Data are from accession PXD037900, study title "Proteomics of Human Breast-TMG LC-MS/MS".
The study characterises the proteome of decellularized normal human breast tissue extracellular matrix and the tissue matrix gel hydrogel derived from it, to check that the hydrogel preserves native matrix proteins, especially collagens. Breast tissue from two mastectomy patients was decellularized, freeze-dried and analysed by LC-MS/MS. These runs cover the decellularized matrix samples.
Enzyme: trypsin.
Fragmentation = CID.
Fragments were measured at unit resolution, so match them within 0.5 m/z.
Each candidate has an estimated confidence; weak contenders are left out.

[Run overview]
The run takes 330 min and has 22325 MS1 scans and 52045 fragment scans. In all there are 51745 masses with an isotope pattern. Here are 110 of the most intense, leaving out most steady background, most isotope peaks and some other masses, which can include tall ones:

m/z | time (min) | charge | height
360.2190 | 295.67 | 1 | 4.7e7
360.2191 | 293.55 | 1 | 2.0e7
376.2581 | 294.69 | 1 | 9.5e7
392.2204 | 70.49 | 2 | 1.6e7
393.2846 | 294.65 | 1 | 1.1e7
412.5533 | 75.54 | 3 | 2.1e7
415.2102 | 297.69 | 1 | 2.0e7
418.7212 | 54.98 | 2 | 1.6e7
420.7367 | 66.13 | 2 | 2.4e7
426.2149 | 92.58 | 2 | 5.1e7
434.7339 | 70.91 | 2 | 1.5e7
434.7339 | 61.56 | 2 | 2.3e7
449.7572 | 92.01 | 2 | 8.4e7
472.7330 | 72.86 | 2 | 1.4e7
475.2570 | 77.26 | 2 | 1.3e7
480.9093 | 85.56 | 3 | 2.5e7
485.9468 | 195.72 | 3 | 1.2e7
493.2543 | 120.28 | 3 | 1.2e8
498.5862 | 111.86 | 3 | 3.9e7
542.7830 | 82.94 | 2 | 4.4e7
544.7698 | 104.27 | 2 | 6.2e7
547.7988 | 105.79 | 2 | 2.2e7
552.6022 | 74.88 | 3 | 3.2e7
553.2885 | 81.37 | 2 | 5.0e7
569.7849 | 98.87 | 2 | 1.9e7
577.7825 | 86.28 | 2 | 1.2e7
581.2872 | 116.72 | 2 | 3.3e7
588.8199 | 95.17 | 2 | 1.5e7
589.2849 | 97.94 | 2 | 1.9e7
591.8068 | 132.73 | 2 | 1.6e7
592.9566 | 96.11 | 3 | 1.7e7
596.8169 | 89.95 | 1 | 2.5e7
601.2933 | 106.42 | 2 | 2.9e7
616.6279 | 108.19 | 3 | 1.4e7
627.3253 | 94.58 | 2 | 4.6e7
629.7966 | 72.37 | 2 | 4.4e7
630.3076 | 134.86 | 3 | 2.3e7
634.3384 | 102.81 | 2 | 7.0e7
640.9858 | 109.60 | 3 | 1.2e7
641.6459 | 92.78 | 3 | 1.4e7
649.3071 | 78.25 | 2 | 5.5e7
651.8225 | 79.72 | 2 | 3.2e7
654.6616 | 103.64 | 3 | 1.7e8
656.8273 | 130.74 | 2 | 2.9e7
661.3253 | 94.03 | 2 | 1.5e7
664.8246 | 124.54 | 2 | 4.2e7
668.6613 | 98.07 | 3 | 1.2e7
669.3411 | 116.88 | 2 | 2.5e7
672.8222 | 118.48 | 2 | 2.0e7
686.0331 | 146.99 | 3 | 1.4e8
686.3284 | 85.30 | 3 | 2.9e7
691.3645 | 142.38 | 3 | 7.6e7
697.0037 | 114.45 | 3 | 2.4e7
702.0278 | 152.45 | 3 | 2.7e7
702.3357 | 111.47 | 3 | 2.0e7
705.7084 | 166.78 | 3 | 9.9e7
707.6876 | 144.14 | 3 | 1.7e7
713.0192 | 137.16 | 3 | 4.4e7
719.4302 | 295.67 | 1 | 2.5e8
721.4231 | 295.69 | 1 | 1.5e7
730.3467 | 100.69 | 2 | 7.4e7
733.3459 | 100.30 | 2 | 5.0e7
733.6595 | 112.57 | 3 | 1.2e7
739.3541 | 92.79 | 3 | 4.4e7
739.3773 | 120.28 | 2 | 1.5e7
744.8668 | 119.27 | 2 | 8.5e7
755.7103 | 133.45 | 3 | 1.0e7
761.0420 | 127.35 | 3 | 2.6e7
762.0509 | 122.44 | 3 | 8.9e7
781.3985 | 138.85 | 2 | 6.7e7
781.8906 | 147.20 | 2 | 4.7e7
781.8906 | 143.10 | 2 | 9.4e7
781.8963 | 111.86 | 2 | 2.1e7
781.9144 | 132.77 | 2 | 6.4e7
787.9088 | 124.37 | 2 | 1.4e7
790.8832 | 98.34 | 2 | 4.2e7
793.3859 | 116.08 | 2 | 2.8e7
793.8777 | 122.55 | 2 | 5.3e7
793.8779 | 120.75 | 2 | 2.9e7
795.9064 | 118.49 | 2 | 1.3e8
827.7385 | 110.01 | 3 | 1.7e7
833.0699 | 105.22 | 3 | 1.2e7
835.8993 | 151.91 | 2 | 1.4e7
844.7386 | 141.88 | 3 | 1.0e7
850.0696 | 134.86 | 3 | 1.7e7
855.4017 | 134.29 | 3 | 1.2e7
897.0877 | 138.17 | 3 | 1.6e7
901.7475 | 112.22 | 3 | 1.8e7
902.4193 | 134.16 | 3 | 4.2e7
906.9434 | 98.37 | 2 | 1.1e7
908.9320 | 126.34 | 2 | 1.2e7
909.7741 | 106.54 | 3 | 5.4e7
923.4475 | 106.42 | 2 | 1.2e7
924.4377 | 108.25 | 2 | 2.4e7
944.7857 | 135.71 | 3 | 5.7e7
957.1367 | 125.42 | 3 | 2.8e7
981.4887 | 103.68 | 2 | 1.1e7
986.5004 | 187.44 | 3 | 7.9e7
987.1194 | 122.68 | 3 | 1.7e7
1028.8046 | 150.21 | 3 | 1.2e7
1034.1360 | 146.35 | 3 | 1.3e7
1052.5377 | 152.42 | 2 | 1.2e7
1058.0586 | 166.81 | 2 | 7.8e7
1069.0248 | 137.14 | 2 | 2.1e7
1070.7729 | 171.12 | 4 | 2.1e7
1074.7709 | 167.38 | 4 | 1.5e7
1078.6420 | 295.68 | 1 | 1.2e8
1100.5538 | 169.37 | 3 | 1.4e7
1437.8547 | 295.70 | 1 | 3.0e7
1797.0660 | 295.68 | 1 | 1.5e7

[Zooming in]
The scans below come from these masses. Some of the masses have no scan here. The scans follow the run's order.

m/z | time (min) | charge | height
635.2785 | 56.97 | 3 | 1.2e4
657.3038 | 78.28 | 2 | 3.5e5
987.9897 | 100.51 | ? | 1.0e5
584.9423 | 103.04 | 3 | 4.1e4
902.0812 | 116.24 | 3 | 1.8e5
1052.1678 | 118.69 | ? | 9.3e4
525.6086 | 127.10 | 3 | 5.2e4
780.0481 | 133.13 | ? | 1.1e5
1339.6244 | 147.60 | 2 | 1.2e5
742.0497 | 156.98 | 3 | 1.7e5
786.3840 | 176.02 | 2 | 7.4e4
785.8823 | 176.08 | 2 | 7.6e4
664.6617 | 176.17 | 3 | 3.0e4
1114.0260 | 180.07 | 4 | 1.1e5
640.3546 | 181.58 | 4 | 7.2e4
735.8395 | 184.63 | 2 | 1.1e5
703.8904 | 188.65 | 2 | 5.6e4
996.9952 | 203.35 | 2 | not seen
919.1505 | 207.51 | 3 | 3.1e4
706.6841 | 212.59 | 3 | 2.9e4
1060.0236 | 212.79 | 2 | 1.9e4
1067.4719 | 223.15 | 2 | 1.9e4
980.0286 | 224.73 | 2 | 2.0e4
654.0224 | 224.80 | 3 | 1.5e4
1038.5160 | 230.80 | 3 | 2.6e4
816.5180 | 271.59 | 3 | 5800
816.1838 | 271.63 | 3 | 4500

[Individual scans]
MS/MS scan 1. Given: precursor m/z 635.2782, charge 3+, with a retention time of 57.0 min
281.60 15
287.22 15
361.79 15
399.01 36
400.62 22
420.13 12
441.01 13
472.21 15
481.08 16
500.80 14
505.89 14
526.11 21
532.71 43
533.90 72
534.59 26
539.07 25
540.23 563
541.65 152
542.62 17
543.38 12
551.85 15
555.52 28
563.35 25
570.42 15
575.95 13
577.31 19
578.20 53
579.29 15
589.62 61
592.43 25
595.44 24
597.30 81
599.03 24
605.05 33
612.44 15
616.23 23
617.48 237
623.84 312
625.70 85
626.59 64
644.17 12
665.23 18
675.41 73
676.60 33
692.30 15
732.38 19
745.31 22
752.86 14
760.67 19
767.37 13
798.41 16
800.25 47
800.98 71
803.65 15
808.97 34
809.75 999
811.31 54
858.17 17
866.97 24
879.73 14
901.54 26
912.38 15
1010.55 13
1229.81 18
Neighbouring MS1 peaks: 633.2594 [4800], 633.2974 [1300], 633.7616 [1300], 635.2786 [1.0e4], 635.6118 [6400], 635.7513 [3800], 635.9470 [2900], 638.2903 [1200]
Peak annotations: 532.71 (y10^2+), 589.62 (y11^2+ +P[+15.9949]), 617.48 (y12^2+ +G), 675.41 (y13^2+ +D), 809.75 (y16^2+ +PGN), 540.23 (y16^3+), 578.20 (y17^3+ +N), 597.30 (y18^3+ +G)
Proposed sequence: DGNPGNDGP[+15.9949]P[+15.9949]GRDGQPGHK
How sure: less likely, 35%
Runners-up: DGNPGNDGPP[+15.9949]GRDGQP[+15.9949]GHK (less likely, 20%); DGNPGNDGP[+15.9949]PGRDGQP[+15.9949]GHK (less likely, 20%)

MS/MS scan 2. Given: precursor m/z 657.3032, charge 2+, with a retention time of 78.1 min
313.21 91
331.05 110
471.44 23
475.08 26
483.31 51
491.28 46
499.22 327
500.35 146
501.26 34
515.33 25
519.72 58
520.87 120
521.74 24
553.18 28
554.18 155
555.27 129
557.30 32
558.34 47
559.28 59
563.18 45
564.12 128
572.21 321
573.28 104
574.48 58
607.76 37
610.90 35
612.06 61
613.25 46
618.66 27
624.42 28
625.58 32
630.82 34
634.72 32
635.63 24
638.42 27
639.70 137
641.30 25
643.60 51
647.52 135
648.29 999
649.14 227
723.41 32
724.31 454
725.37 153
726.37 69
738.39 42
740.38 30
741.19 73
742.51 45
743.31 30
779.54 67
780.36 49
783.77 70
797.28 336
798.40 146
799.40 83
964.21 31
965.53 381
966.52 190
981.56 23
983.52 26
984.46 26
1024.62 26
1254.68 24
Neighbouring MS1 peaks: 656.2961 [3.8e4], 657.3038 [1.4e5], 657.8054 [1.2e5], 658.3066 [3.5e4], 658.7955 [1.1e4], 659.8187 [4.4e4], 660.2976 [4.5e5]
Peak annotations: 520.87 (y12^2+), 564.12 (y13^2+ +S), 331.05 (b4), 515.33 (b6 +PS), 572.21 (b7 +G), 740.38 (b9 +PA), 797.28 (b10 +G), 499.22 (y5-H2O), 557.30 (y6-NH3), 313.21 (b4-H2O), 554.18 (b7-H2O), 641.30 (a8), 648.29 (p-H2O^2+), 500.35 (y5-H2O iso1), 573.28 (b7 iso1), 798.40 (b10 iso1)
Proposed sequence: GESGPSGPAGP[+15.9949]TGAR
How sure: more likely than not, 70%

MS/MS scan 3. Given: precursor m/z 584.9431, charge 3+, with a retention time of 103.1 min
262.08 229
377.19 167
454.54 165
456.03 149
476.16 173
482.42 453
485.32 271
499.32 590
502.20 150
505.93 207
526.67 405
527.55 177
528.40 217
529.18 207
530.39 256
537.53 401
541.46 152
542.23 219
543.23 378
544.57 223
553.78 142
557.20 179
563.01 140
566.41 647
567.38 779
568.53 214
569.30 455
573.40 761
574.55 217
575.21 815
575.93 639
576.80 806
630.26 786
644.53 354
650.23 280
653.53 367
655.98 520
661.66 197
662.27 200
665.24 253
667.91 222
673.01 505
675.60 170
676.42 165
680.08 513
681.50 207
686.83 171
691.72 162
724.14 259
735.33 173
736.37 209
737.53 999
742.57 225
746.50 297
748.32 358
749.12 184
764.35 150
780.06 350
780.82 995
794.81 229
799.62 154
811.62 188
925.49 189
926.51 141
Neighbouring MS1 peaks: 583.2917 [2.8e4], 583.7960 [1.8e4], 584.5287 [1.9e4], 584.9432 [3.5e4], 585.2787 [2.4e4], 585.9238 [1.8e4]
Peak annotations: 262.08 (y2 +DK), 537.53 (y9^2+), 630.26 (y11^2+ +SV), 680.08 (y12^2+ +V), 748.32 (y13^2+ +H), 499.32 (y13^3+), 482.42 (b9^2+), 746.50 (b13^2+), 377.19 (b3-H2O), 476.16 (b4-H2O), 662.27 (b6-H2O)
Proposed sequence: EQHVSVPVSHFDEDK
How sure: almost certain, 99%

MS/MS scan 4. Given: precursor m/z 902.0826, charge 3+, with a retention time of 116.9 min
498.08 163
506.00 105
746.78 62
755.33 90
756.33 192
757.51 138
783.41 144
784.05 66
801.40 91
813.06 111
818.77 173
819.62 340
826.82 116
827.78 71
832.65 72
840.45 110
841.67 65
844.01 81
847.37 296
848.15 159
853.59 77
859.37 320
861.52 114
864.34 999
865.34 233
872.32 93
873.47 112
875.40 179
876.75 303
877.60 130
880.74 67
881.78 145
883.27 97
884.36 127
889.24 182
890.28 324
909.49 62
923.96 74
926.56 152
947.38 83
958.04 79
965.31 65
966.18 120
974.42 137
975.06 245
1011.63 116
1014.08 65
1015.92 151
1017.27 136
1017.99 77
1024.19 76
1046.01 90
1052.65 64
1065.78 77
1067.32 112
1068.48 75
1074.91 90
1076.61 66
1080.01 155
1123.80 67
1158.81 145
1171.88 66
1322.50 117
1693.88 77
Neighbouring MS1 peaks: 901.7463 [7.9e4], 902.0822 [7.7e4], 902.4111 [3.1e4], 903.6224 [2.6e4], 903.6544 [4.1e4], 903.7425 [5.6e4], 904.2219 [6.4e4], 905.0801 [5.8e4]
Peak annotations: nothing assigned
Proposed sequence: no peptide assigned

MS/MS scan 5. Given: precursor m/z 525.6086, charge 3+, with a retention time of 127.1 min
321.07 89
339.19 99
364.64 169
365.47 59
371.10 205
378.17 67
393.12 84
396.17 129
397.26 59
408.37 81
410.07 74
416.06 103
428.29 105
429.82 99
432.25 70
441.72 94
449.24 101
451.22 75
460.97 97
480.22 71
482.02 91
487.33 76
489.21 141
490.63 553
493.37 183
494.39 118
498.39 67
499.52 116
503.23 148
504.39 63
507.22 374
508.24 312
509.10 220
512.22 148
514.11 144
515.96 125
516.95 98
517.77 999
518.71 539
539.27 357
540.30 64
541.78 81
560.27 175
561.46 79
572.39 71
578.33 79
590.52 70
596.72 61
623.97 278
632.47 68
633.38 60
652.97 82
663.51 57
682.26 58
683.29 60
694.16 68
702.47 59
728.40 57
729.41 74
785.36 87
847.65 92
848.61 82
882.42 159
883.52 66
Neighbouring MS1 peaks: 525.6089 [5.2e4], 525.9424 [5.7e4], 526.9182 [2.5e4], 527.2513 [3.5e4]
Peak annotations: 432.25 (y4), 503.23 (y5 +A), 560.27 (y6 +G), 728.40 (y8 +PA), 785.36 (y9 +G), 393.12 (y9^2+), 882.42 (y10 +P), 441.72 (y10^2+), 490.63 (y11^2+ +P), 623.97 (y14^2+ +PIG), 539.27 (b6), 847.65 (b10), 572.39 (b14^2+), 578.33 (b7-H2O), 504.39 (y5 iso1), 540.30 (b6 iso1), 561.46 (y6 iso1), 883.52 (y10 iso1)
Proposed sequence: GLTGPIGPPGPAGAP[+15.9949]GDK
How sure: more likely than not, 70%

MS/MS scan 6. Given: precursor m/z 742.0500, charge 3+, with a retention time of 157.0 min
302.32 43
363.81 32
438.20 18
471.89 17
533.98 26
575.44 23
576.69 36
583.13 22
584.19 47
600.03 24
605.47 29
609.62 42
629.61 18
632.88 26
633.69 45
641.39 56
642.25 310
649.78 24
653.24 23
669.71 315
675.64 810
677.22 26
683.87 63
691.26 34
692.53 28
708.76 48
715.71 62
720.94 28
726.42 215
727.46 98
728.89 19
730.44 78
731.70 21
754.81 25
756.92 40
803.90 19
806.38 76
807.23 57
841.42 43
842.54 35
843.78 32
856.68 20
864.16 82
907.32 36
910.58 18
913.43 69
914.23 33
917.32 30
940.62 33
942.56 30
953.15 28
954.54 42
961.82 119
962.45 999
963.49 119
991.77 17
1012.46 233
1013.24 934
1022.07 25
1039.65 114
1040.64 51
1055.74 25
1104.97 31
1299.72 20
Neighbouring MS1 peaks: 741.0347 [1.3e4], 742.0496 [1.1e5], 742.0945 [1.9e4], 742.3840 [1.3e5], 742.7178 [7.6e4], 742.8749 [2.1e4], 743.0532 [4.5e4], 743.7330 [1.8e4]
Peak annotations: 726.42 (y7), 841.42 (y8 +D), 942.56 (y9 +T), 1055.74 (y10 +L), 1299.72 (y12 +DE), 756.92 (y14^2+ +GR), 806.38 (y15^2+ +V), 864.16 (y16^2+ +D), 913.43 (y17^2+ +V), 962.45 (y18^2+ +P), 1012.46 (y19^2+ +T), 675.64 (y19^3+), 302.32 (b3 +TVT), 642.25 (b12^2+), 692.53 (b13^2+ +T), 1039.65 (b20^2+), 727.46 (y7 iso1)
Proposed sequence: TVTPVDVGRDELTDPNSPLAK
How sure: almost certain, 99%

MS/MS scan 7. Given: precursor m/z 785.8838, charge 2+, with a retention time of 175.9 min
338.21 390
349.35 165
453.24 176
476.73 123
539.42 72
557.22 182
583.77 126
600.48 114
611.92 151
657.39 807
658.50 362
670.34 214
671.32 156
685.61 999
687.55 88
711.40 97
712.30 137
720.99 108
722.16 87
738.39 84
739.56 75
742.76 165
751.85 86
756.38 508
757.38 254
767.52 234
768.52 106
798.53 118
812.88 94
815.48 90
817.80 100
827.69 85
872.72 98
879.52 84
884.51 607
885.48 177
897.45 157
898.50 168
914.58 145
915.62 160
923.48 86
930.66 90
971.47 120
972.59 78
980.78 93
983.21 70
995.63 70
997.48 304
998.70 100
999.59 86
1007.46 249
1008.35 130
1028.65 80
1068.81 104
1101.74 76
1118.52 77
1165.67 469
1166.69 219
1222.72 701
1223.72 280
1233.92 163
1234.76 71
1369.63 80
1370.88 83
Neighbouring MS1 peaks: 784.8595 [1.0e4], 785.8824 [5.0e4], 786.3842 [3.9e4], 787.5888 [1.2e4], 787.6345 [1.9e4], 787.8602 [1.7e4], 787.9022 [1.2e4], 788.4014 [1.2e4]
Peak annotations: 338.21 (y2 +YR), 453.24 (y3 +D), 600.48 (y4 +F), 657.39 (y5 +G), 756.38 (y6 +V), 884.51 (y7 +Q), 997.48 (y8 +L), 1165.67 (y10 +PA), 1222.72 (y11 +G), 611.92 (y11^2+), 1369.63 (y12 +F), 685.61 (y12^2+), 349.35 (b3 +NSF), 687.55 (b7), 815.48 (b8 +Q), 914.58 (b9 +V), 971.47 (b10 +G), 1118.52 (b11 +F), 738.39 (y6-H2O), 557.22 (b6-NH3), 670.34 (b7-NH3), 798.53 (b8-NH3), 897.45 (b9-NH3), 1101.74 (b11-NH3), 658.50 (y5 iso1), 757.38 (y6 iso1), 885.48 (y7 iso1), 972.59 (b10 iso1), 1166.69 (y10 iso1), 1223.72 (y11 iso1)
Proposed sequence: NSFGPALQVGFDYR
How sure: almost certain, 99%

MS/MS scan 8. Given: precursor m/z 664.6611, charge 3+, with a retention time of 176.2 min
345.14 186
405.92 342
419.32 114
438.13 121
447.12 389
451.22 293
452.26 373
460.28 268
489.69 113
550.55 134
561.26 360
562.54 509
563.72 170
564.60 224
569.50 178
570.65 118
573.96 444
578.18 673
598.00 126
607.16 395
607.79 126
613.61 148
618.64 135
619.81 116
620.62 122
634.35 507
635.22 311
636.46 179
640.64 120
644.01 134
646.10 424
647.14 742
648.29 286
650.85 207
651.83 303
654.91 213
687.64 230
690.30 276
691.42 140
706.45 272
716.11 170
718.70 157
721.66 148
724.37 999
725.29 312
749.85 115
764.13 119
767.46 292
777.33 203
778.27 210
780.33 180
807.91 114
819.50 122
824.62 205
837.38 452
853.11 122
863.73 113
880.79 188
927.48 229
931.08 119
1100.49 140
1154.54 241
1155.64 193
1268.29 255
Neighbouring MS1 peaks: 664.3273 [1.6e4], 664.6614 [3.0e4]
Peak annotations: 345.14 (y3 +IGR), 460.28 (y4 +D), 561.26 (y5 +T), 724.37 (y6 +Y), 837.38 (y7 +I), 618.64 (y11^2+), 647.14 (y12^2+ +G), 1154.54 (b10), 578.18 (b10^2+), 634.35 (b11^2+ +I), 716.11 (b12^2+ +Y), 419.32 (y7^2+ or b7-H2O^2+), 725.29 (y6 iso1), 1155.64 (b10 iso1)
Proposed sequence: KYEDYGVEGIIYTDIGR via the M+1 peak
How sure: almost certain, 99%

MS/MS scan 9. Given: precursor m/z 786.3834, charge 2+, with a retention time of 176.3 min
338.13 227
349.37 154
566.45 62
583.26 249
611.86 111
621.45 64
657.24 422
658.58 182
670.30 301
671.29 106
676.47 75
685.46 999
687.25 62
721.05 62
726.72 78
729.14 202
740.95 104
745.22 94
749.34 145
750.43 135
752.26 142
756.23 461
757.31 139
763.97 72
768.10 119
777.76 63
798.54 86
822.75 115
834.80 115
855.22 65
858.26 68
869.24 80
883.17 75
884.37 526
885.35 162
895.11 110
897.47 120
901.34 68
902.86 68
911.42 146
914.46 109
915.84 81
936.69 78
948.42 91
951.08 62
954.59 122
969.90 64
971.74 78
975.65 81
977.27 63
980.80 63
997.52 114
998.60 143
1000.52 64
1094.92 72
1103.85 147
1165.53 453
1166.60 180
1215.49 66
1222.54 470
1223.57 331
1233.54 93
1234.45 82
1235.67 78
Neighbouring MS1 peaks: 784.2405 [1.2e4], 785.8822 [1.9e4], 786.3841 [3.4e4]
Peak annotations: 338.13 (y2 +YR), 657.24 (y5 +GFD), 756.23 (y6 +V), 884.37 (y7 +Q), 997.52 (y8 +L), 1165.53 (y10 +PA), 1222.54 (y11 +G), 611.86 (y11^2+), 685.46 (y12^2+ +F), 687.25 (b7), 914.46 (b9 +QV), 1233.54 (b12 +GFD), 670.30 (b7-NH3), 897.47 (b9-NH3), 1215.49 (b12-H2O), 583.26 (y10^2+ or y4-NH3), 671.29 (b7-NH3 iso1), 757.31 (y6 iso1), 885.35 (y7 iso1), 1166.60 (y10 iso1), 1223.57 (y11 iso1), 1234.45 (b12 iso1)
Proposed sequence: NSFGPALQVGFDYR via the M+1 peak
How sure: almost certain, 99%

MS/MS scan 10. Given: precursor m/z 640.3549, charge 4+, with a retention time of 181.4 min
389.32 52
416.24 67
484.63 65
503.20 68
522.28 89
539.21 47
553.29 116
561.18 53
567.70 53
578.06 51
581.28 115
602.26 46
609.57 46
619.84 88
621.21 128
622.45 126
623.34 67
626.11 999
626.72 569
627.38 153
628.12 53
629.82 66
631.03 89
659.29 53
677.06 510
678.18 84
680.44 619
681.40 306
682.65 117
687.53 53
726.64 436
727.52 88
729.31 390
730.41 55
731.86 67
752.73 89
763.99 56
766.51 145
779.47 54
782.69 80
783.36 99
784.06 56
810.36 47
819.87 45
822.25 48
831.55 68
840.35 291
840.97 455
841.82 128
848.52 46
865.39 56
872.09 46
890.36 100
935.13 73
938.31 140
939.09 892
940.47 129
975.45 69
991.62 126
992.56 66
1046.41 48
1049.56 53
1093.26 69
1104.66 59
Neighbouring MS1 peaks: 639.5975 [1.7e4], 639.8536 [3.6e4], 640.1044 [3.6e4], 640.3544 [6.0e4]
Peak annotations: 687.53 (y5), 627.38 (y10^2+), 677.06 (y11^2+ +V), 726.64 (y12^2+ +V), 783.36 (y13^2+ +L), 840.35 (y14^2+ +D), 890.36 (y15^2+ +V), 938.31 (y16^2+ +P), 626.11 (y16^3+), 1093.26 (y19^2+ +PLV), 729.31 (y19^3+), 581.28 (b5), 680.44 (b6 +V), 1104.66 (b10), 935.13 (b17^2+), 553.29 (a5 or b10^2+), 991.62 (b9 or b18^2+), 681.40 (b6 iso1)
Proposed sequence: KIEPLVPVDLVVDHSVQIDHFR via the M+3 peak
How sure: almost certain, 99%

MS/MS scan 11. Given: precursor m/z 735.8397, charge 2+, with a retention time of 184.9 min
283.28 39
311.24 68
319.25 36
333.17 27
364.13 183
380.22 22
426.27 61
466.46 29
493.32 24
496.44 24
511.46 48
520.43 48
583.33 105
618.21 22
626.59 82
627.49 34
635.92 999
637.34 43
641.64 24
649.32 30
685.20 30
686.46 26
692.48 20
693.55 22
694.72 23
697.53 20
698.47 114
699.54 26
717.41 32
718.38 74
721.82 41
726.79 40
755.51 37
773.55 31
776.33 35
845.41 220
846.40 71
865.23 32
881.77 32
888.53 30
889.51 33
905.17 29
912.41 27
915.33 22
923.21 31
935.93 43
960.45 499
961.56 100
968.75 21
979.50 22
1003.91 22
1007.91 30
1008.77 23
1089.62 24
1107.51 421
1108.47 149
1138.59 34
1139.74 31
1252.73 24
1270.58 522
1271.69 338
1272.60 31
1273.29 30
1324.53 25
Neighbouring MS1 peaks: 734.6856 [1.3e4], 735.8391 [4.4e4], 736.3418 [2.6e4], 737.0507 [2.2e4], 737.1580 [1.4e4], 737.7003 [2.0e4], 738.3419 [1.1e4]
Peak annotations: 333.17 (y3 +SVK), 583.33 (y5 +SY), 698.47 (y6 +D), 845.41 (y7 +F), 960.45 (y8 +D), 1107.51 (y9 +F), 1270.58 (y10 +Y), 635.92 (y10^2+), 364.13 (b3 +SIY), 888.53 (b7), 1138.59 (b9 +SY), 1324.53 (b11 +SV), 493.32 (b4-H2O), 699.54 (y6 iso1), 846.40 (y7 iso1), 961.56 (y8 iso1), 1108.47 (y9 iso1), 1271.69 (y10 iso1)
Proposed sequence: SIYFDFDSYSVK
How sure: almost certain, 99%

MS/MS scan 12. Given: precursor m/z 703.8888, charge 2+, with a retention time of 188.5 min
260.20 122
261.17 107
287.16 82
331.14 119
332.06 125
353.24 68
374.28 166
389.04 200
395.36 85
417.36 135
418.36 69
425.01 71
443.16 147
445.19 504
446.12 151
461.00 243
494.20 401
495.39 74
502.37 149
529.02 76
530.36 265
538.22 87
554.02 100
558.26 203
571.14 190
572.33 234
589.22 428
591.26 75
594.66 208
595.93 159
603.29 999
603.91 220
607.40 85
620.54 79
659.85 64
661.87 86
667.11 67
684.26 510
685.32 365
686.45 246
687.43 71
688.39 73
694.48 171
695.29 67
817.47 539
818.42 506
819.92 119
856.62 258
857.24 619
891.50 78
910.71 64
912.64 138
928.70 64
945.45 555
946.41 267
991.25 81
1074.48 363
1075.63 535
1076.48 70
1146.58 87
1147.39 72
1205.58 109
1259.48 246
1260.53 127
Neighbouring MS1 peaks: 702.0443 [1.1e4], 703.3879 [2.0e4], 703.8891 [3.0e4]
Peak annotations: 260.20 (y2 +LK), 331.14 (y3 +A), 494.20 (y4 +Y), 607.40 (y5 +I), 817.47 (y7 +IP), 945.45 (y8 +Q), 1074.48 (y9 +E), 1205.58 (y10 +M), 603.29 (y10^2+), 659.85 (y11^2+ +L), 332.06 (b3 +SLM), 461.00 (b4 +E), 589.22 (b5 +Q), 1075.63 (b9), 1146.58 (b10 +A), 1259.48 (b11 +L), 443.16 (b4-H2O), 571.14 (b5-H2O), 572.33 (b5-NH3), 684.26 (b6-H2O), 694.48 (p-H2O^2+), 495.39 (y4 iso1), 946.41 (y8 iso1), 1076.48 (b9 iso1), 1147.39 (b10 iso1), 1260.53 (b11 iso1)
Proposed sequence: SLMEQIPIYALK via the M+1 peak
How sure: almost certain, 99%

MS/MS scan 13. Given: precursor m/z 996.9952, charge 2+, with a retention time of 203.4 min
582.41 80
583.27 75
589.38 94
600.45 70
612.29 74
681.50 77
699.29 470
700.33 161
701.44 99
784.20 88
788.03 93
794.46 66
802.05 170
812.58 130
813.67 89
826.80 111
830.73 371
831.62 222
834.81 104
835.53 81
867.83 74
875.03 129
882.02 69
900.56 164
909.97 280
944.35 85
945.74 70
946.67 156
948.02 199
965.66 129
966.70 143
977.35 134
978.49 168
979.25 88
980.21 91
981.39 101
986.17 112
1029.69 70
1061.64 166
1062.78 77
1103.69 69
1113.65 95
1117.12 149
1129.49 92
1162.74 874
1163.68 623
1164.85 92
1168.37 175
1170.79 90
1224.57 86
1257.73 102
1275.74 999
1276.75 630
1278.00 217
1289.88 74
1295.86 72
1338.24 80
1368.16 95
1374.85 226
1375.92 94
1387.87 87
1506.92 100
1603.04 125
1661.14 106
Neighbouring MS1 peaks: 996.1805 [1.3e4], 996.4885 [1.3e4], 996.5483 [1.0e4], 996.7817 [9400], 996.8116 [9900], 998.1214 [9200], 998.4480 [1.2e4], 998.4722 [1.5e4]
Peak annotations: 589.38 (y5), 946.67 (y8 +EDI), 1061.64 (y9 +D), 1162.74 (y10 +T), 1275.74 (y11 +L), 1374.85 (y12 +V), 1603.04 (y14 +PM), 802.05 (y14^2+), 830.73 (y15^2+ +G), 600.45 (b7-H2O), 812.58 (b9-H2O), 1062.78 (y9 iso1), 1163.68 (y10 iso1), 1276.75 (y11 iso1), 1375.92 (y12 iso1)
Proposed sequence: SSGTGPMVLTDEDILDTIK via the M+1 peak
How sure: highly likely, 90%

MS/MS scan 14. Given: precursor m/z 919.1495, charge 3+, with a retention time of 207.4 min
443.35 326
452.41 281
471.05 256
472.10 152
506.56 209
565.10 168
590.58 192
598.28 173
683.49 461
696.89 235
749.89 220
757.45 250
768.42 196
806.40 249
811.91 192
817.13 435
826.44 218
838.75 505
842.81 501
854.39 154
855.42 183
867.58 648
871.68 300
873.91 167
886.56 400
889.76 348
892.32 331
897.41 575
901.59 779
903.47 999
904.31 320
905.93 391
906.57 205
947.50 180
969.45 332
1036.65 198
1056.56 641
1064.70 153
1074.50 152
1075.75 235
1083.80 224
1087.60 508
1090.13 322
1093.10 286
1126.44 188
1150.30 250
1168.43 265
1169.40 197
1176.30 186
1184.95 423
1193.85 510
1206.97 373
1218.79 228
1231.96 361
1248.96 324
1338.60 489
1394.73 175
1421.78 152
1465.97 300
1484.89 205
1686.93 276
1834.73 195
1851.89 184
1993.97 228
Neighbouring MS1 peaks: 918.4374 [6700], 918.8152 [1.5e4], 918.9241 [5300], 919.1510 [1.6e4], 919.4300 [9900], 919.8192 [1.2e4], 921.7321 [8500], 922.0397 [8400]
Peak annotations: nothing assigned
Proposed sequence: no confident match

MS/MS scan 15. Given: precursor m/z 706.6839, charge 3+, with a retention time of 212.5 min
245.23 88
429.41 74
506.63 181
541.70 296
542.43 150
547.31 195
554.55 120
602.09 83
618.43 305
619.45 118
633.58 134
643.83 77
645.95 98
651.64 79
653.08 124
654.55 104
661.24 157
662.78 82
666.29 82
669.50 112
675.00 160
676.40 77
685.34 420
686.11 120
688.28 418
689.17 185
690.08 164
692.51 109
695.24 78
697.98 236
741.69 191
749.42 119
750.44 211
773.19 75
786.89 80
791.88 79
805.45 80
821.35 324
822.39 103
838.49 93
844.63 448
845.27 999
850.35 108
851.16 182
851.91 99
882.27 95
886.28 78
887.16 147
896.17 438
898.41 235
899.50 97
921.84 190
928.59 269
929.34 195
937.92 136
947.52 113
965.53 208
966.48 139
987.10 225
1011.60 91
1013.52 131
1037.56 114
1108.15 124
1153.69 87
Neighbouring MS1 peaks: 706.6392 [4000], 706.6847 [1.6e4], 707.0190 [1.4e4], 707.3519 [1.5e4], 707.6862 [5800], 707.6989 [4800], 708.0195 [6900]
Peak annotations: 547.31 (y5), 618.43 (y6 +A), 749.42 (y7 +M), 850.35 (y8 +T), 965.53 (y9 +D), 554.55 (y11^2+ +AA), 844.63 (y17^2+), 937.92 (y19^2+ +AD), 245.23 (b2 +ML), 688.28 (b7), 898.41 (b9 +PI), 1011.60 (b10 +I), 506.63 (b10^2+), 541.70 (b11^2+ +A), 1153.69 (b12 +A), 685.34 (b14^2+ +DT), 786.89 (b16^2+ +MA), 851.16 (b17^2+ +E), 886.28 (b18^2+ +A), 921.84 (b19^2+ +A), 947.52 (y9-H2O), 791.88 (y16-H2O^2+), 676.40 (b14-H2O^2+), 619.45 (y6 iso1), 689.17 (b7 iso1), 899.50 (b9 iso1), 966.48 (y9 iso1)
Proposed sequence: MLADSGLPIIAADTMAEAAEK
How sure: almost certain, 99%

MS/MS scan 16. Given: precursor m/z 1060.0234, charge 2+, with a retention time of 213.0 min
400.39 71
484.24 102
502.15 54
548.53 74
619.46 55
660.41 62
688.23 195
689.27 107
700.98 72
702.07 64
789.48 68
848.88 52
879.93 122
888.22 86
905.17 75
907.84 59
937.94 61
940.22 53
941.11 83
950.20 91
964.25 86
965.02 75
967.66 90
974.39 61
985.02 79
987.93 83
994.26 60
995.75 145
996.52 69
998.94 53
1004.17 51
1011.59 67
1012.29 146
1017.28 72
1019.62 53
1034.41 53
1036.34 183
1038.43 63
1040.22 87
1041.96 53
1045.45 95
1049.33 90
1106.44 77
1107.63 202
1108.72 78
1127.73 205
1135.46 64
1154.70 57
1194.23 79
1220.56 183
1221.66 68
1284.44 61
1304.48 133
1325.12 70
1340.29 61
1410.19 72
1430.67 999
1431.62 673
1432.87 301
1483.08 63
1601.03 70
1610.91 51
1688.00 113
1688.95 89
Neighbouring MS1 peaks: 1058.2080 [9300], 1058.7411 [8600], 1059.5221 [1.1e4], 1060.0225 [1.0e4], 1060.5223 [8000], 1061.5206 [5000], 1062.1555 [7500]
Peak annotations: 1036.34 (y10), 1107.63 (y11 +A), 1220.56 (y12 +I), 1430.67 (y14 +PI), 1688.00 (y17 +SGL), 688.23 (b7), 1011.59 (b10 +PII), 1135.46 (b12-H2O), 660.41 (a7), 689.27 (b7 iso1), 1108.72 (y11 iso1), 1221.66 (y12 iso1), 1431.62 (y14 iso1), 1688.95 (y17 iso1)
Proposed sequence: MLADSGLPIIAADTMAEAAEK via the M+1 peak
How sure: highly likely, 90%

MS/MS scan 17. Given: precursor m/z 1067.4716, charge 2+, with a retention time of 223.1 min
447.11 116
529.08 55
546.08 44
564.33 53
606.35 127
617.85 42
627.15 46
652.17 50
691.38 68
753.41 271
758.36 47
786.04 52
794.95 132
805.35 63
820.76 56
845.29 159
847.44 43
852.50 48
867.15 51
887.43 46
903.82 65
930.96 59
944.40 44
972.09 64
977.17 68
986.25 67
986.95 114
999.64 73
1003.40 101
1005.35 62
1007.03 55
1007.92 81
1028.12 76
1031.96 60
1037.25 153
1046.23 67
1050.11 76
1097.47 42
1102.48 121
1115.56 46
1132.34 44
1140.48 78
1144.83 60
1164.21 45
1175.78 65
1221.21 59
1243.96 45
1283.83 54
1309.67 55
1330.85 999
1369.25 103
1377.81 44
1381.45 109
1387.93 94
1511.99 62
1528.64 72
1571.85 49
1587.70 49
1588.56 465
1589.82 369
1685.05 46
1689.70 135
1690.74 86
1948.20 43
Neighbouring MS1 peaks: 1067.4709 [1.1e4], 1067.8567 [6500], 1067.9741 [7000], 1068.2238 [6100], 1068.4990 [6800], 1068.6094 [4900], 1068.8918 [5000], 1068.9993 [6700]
Peak annotations: 606.35 (y5), 753.41 (y6 +F), 852.50 (y7 +V), 999.64 (y8 +F), 1588.56 (y13), 794.95 (y13^2+), 1689.70 (y14 +T), 546.08 (b5), 758.36 (b7 +PD), 1381.45 (b12), 1528.64 (b13 +F), 1097.47 (y9-NH3), 1003.40 (b9-NH3), 845.29 (a8 or y14^2+), 1690.74 (y14 iso1)
Proposed sequence: MVDVTPDDFDFVFDTNTR
How sure: highly likely, 90%

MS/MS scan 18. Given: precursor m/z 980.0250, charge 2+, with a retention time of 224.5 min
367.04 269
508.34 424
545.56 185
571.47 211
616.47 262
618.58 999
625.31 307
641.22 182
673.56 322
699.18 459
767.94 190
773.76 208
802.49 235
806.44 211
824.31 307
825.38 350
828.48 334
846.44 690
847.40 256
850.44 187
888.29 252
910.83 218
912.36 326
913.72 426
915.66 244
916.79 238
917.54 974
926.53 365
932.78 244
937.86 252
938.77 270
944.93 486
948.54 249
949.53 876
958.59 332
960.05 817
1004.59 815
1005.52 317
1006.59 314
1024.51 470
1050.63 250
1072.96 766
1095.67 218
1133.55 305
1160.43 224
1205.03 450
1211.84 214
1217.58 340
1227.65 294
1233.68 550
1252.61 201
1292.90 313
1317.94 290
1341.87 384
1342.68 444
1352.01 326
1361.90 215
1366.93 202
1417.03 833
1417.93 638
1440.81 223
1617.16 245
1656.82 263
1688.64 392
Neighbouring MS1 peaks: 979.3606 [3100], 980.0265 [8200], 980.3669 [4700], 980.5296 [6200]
Peak annotations: 618.58 (y6), 846.44 (y8 +DL), 917.54 (y9 +A), 1004.59 (y10 +S), 1205.03 (y12 +SI), 1317.94 (y13 +L), 1417.03 (y14 +V), 1617.16 (y16 +TV), 1341.87 (b13), 1656.82 (b16 +PFA), 938.77 (b9-NH3), 1095.67 (b11-H2O), 1211.84 (b12-NH3), 847.40 (y8 iso1), 1005.52 (y10 iso1), 1417.93 (y14 iso1)
Proposed sequence: LDNTVVLSISADLPFAAGR
How sure: almost certain, 99%

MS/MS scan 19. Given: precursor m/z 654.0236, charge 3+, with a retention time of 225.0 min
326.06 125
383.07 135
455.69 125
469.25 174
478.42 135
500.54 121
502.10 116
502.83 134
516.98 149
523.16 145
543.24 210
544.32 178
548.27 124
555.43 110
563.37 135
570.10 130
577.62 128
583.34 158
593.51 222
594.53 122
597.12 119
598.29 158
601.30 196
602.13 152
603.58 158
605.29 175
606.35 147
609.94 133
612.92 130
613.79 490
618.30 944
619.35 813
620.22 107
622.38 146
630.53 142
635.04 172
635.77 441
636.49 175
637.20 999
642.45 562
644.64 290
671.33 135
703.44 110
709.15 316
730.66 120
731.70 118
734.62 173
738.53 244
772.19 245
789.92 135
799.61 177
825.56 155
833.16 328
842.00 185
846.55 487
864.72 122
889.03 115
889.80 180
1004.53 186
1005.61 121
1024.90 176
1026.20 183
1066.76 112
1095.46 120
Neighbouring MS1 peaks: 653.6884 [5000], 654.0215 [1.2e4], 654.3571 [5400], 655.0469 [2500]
Peak annotations: 618.30 (y6), 846.55 (y8 +DL), 1004.53 (y10 +SA), 502.83 (y10^2+), 709.15 (y14^2+), 543.24 (b5), 642.45 (b6 +V), 478.42 (b9^2+ +LSI), 671.33 (b13^2+), 864.72 (b17^2+), 601.30 (y6-NH3), 1005.61 (y10 iso1)
Proposed sequence: LDNTVVLSISADLPFAAGR via the M+1 peak
How sure: highly likely, 85%

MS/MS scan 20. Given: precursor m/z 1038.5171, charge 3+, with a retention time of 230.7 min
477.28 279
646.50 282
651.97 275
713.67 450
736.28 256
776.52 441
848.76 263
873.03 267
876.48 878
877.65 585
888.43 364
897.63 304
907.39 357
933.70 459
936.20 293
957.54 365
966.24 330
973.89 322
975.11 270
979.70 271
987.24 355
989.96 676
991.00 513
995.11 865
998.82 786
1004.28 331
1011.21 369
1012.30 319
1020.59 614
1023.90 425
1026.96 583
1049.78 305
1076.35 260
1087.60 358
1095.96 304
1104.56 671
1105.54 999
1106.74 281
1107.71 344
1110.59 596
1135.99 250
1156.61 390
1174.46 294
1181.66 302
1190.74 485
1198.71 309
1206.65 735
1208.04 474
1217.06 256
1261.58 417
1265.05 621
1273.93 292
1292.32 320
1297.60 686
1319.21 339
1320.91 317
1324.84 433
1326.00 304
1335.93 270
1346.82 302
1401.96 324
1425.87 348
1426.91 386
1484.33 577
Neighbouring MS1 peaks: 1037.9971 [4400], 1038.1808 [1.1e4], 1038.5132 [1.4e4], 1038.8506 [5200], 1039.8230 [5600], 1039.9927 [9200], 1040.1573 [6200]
Peak annotations: 876.48 (y6), 1105.54 (y9 +GTA), 1206.65 (y10 +T), 1076.35 (y19^2+), 1104.56 (y20^2+ +G), 1324.84 (b12), 1425.87 (b13 +T), 897.63 (b17^2+), 646.50 (b5-H2O), 877.65 (y6 iso1), 1106.74 (y9 iso1), 1326.00 (b12 iso1), 1426.91 (b13 iso1)
Proposed sequence: SNLYWAGLGYQATPALSLTGTAYYQQFK via the M+1 peak
How sure: more likely than not, 80%

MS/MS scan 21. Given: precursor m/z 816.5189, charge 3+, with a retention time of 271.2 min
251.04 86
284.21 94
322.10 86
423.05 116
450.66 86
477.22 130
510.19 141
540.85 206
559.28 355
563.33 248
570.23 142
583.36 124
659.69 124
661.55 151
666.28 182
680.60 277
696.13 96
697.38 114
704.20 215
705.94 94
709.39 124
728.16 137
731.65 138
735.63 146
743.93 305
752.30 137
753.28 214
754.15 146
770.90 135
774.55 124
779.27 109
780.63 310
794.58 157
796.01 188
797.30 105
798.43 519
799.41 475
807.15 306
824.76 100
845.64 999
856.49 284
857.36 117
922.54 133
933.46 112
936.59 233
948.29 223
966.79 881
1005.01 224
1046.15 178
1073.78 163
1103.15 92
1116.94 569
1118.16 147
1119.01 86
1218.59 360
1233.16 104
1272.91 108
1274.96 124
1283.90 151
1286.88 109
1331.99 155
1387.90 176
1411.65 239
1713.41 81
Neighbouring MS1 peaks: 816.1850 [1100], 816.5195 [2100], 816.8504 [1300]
Peak annotations: 735.63 (y7), 1116.94 (y11), 559.28 (y11^2+), 770.90 (y15^2+), 948.29 (y19^2+), 1005.01 (y20^2+ +L), 666.28 (b13^2+), 807.15 (b16^2+ +PAN), 856.49 (b17^2+ +V), 1046.15 (b21^2+), 798.43 (b16-H2O^2+)
Proposed sequence: LVLLLPAADVLLVPANVPPLALPK via the M+1 peak
How sure: about even, 60%

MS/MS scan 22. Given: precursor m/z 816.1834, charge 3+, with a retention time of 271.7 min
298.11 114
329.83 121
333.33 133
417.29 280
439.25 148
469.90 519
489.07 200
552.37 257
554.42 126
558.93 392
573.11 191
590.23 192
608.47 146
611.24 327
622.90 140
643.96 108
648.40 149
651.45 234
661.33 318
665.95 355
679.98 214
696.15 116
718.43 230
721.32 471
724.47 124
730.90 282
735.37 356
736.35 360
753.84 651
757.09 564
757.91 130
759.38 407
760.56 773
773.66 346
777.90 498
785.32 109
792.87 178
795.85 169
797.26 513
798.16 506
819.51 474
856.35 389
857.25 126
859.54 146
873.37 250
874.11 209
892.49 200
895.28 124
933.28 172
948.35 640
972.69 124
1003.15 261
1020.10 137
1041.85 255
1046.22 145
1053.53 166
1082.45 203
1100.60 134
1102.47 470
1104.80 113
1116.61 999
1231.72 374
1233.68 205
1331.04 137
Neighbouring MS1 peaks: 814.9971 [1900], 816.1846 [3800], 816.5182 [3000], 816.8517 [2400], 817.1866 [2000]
Peak annotations: 735.37 (y7), 1116.61 (y11), 558.93 (y11^2+), 608.47 (y12^2+ +V), 721.32 (y14^2+ +LL), 439.25 (b4), 552.37 (b5 +L), 1231.72 (b12), 665.95 (b13^2+ +V), 856.35 (b17^2+), 1102.47 (b22^2+), 718.43 (y7-NH3), 1100.60 (b11-H2O), 298.11 (a3), 948.35 (y9 or y19^2+)
Proposed sequence: LVLLLPAADVLLVPANVPPLALPK
How sure: highly likely, 90%

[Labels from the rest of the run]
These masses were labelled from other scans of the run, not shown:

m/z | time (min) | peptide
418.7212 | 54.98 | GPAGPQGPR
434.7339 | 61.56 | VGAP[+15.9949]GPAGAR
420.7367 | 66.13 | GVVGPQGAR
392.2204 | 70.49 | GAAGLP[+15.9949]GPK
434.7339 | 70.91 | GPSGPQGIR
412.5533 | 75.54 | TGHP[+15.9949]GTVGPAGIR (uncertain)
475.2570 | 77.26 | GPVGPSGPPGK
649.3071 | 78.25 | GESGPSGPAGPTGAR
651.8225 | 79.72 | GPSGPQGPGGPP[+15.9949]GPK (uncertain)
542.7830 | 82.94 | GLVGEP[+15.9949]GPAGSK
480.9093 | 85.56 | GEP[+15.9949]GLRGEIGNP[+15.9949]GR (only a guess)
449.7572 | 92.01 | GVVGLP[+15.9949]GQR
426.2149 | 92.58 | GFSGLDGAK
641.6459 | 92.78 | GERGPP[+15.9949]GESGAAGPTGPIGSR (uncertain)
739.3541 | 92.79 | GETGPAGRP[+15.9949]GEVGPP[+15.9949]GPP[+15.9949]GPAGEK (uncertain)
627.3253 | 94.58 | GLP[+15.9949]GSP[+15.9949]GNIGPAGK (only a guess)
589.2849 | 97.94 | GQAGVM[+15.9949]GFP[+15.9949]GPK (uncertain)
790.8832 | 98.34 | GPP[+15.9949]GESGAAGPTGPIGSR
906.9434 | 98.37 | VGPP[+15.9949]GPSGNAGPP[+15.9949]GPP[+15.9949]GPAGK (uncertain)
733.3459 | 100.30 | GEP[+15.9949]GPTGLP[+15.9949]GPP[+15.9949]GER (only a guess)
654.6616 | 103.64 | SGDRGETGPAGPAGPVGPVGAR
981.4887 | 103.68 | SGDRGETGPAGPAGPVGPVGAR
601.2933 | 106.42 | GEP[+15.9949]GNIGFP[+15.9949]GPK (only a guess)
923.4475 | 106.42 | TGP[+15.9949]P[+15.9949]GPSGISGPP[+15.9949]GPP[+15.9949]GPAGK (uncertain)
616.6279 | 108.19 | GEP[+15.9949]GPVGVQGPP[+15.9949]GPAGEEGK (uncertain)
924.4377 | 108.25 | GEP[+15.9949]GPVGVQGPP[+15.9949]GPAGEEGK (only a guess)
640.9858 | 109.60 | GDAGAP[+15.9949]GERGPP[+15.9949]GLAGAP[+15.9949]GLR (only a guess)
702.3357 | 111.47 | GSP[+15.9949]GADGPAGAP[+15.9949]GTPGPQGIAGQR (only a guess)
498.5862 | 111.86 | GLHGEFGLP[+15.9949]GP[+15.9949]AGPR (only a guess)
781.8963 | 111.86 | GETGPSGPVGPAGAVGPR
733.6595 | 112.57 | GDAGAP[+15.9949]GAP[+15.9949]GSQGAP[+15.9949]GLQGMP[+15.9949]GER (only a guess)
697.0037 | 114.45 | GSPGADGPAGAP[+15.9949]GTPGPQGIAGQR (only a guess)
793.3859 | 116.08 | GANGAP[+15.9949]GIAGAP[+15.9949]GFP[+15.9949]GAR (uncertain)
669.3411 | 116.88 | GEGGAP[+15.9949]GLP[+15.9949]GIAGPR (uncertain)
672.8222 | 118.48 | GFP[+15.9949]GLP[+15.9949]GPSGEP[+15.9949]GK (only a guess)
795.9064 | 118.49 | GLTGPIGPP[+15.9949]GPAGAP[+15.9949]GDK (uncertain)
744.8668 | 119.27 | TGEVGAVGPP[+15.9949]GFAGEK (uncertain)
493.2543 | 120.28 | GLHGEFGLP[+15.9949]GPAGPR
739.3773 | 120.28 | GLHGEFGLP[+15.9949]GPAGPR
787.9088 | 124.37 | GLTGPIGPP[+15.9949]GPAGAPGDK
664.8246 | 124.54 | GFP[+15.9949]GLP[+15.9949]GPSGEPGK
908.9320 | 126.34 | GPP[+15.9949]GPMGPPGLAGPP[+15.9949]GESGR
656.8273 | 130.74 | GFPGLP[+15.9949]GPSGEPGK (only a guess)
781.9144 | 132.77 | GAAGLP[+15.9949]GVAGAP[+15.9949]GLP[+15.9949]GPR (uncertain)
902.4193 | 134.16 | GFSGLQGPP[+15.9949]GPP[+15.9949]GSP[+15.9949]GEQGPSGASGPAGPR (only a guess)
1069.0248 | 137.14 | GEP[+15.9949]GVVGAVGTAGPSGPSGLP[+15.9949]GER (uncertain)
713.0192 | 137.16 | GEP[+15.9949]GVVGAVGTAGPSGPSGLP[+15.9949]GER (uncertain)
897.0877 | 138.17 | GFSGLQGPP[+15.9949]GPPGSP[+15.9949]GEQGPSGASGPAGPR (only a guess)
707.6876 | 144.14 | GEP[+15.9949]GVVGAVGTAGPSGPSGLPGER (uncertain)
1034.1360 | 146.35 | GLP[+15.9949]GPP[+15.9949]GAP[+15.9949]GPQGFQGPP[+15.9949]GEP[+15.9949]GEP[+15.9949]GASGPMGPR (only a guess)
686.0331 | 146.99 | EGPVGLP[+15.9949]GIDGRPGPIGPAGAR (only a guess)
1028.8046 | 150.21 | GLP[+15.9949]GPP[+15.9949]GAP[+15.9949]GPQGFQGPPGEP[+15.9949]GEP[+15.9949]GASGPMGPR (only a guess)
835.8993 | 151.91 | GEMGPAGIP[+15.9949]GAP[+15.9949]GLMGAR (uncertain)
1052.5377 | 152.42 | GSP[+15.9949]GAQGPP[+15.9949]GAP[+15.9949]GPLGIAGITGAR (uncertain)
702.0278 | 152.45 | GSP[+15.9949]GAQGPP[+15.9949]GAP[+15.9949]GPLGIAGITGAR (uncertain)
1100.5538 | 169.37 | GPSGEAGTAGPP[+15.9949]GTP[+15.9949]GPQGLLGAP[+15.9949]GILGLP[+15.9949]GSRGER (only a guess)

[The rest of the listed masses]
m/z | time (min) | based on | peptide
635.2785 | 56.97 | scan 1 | DGNPGNDGP[+15.9949]P[+15.9949]GRDGQPGHK (only a guess)
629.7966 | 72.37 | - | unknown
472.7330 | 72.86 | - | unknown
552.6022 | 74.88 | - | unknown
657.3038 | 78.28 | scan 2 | GESGPSGPAGP[+15.9949]TGAR (uncertain)
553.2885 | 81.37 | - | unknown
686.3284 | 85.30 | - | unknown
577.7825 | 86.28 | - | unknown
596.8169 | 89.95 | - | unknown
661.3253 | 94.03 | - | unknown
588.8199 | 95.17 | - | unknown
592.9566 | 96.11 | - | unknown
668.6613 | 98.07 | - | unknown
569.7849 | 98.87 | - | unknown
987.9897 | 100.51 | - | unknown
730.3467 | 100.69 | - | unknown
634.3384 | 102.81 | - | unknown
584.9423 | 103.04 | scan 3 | EQHVSVPVSHFDEDK
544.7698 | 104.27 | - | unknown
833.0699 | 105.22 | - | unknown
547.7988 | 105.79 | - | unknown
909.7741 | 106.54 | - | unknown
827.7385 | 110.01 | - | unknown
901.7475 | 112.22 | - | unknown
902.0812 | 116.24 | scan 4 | unknown
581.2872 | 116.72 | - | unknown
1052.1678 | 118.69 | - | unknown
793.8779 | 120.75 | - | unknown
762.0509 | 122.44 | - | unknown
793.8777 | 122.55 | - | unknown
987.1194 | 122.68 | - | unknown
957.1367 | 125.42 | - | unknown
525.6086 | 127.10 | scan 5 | GLTGPIGPPGPAGAP[+15.9949]GDK (uncertain)
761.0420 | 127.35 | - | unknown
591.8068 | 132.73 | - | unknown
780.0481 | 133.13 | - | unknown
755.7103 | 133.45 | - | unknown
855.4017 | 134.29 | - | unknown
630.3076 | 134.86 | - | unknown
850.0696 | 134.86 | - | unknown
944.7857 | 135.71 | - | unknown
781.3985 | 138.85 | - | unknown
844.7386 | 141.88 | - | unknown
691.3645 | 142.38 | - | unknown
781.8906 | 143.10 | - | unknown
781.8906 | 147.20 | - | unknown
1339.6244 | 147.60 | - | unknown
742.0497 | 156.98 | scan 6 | TVTPVDVGRDELTDPNSPLAK
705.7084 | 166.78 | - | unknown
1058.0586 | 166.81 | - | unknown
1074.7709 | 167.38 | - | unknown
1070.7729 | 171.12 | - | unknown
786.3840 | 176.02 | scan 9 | NSFGPALQVGFDYR via the M+1 peak
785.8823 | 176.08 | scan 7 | NSFGPALQVGFDYR
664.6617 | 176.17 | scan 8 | KYEDYGVEGIIYTDIGR via the M+1 peak
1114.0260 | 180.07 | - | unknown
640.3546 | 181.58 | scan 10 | KIEPLVPVDLVVDHSVQIDHFR via the M+3 peak
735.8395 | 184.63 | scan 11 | SIYFDFDSYSVK
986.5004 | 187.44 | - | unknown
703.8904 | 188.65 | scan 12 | SLMEQIPIYALK via the M+1 peak
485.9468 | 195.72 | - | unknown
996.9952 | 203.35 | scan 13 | SSGTGPMVLTDEDILDTIK via the M+1 peak
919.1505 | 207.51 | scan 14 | unknown
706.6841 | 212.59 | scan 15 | MLADSGLPIIAADTMAEAAEK
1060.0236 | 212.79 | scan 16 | MLADSGLPIIAADTMAEAAEK via the M+1 peak
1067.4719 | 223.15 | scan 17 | MVDVTPDDFDFVFDTNTR
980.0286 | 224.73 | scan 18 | LDNTVVLSISADLPFAAGR
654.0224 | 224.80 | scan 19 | LDNTVVLSISADLPFAAGR via the M+1 peak
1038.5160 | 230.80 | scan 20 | SNLYWAGLGYQATPALSLTGTAYYQQFK via the M+1 peak (uncertain)
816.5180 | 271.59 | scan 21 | LVLLLPAADVLLVPANVPPLALPK via the M+1 peak (uncertain)
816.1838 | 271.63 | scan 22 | LVLLLPAADVLLVPANVPPLALPK
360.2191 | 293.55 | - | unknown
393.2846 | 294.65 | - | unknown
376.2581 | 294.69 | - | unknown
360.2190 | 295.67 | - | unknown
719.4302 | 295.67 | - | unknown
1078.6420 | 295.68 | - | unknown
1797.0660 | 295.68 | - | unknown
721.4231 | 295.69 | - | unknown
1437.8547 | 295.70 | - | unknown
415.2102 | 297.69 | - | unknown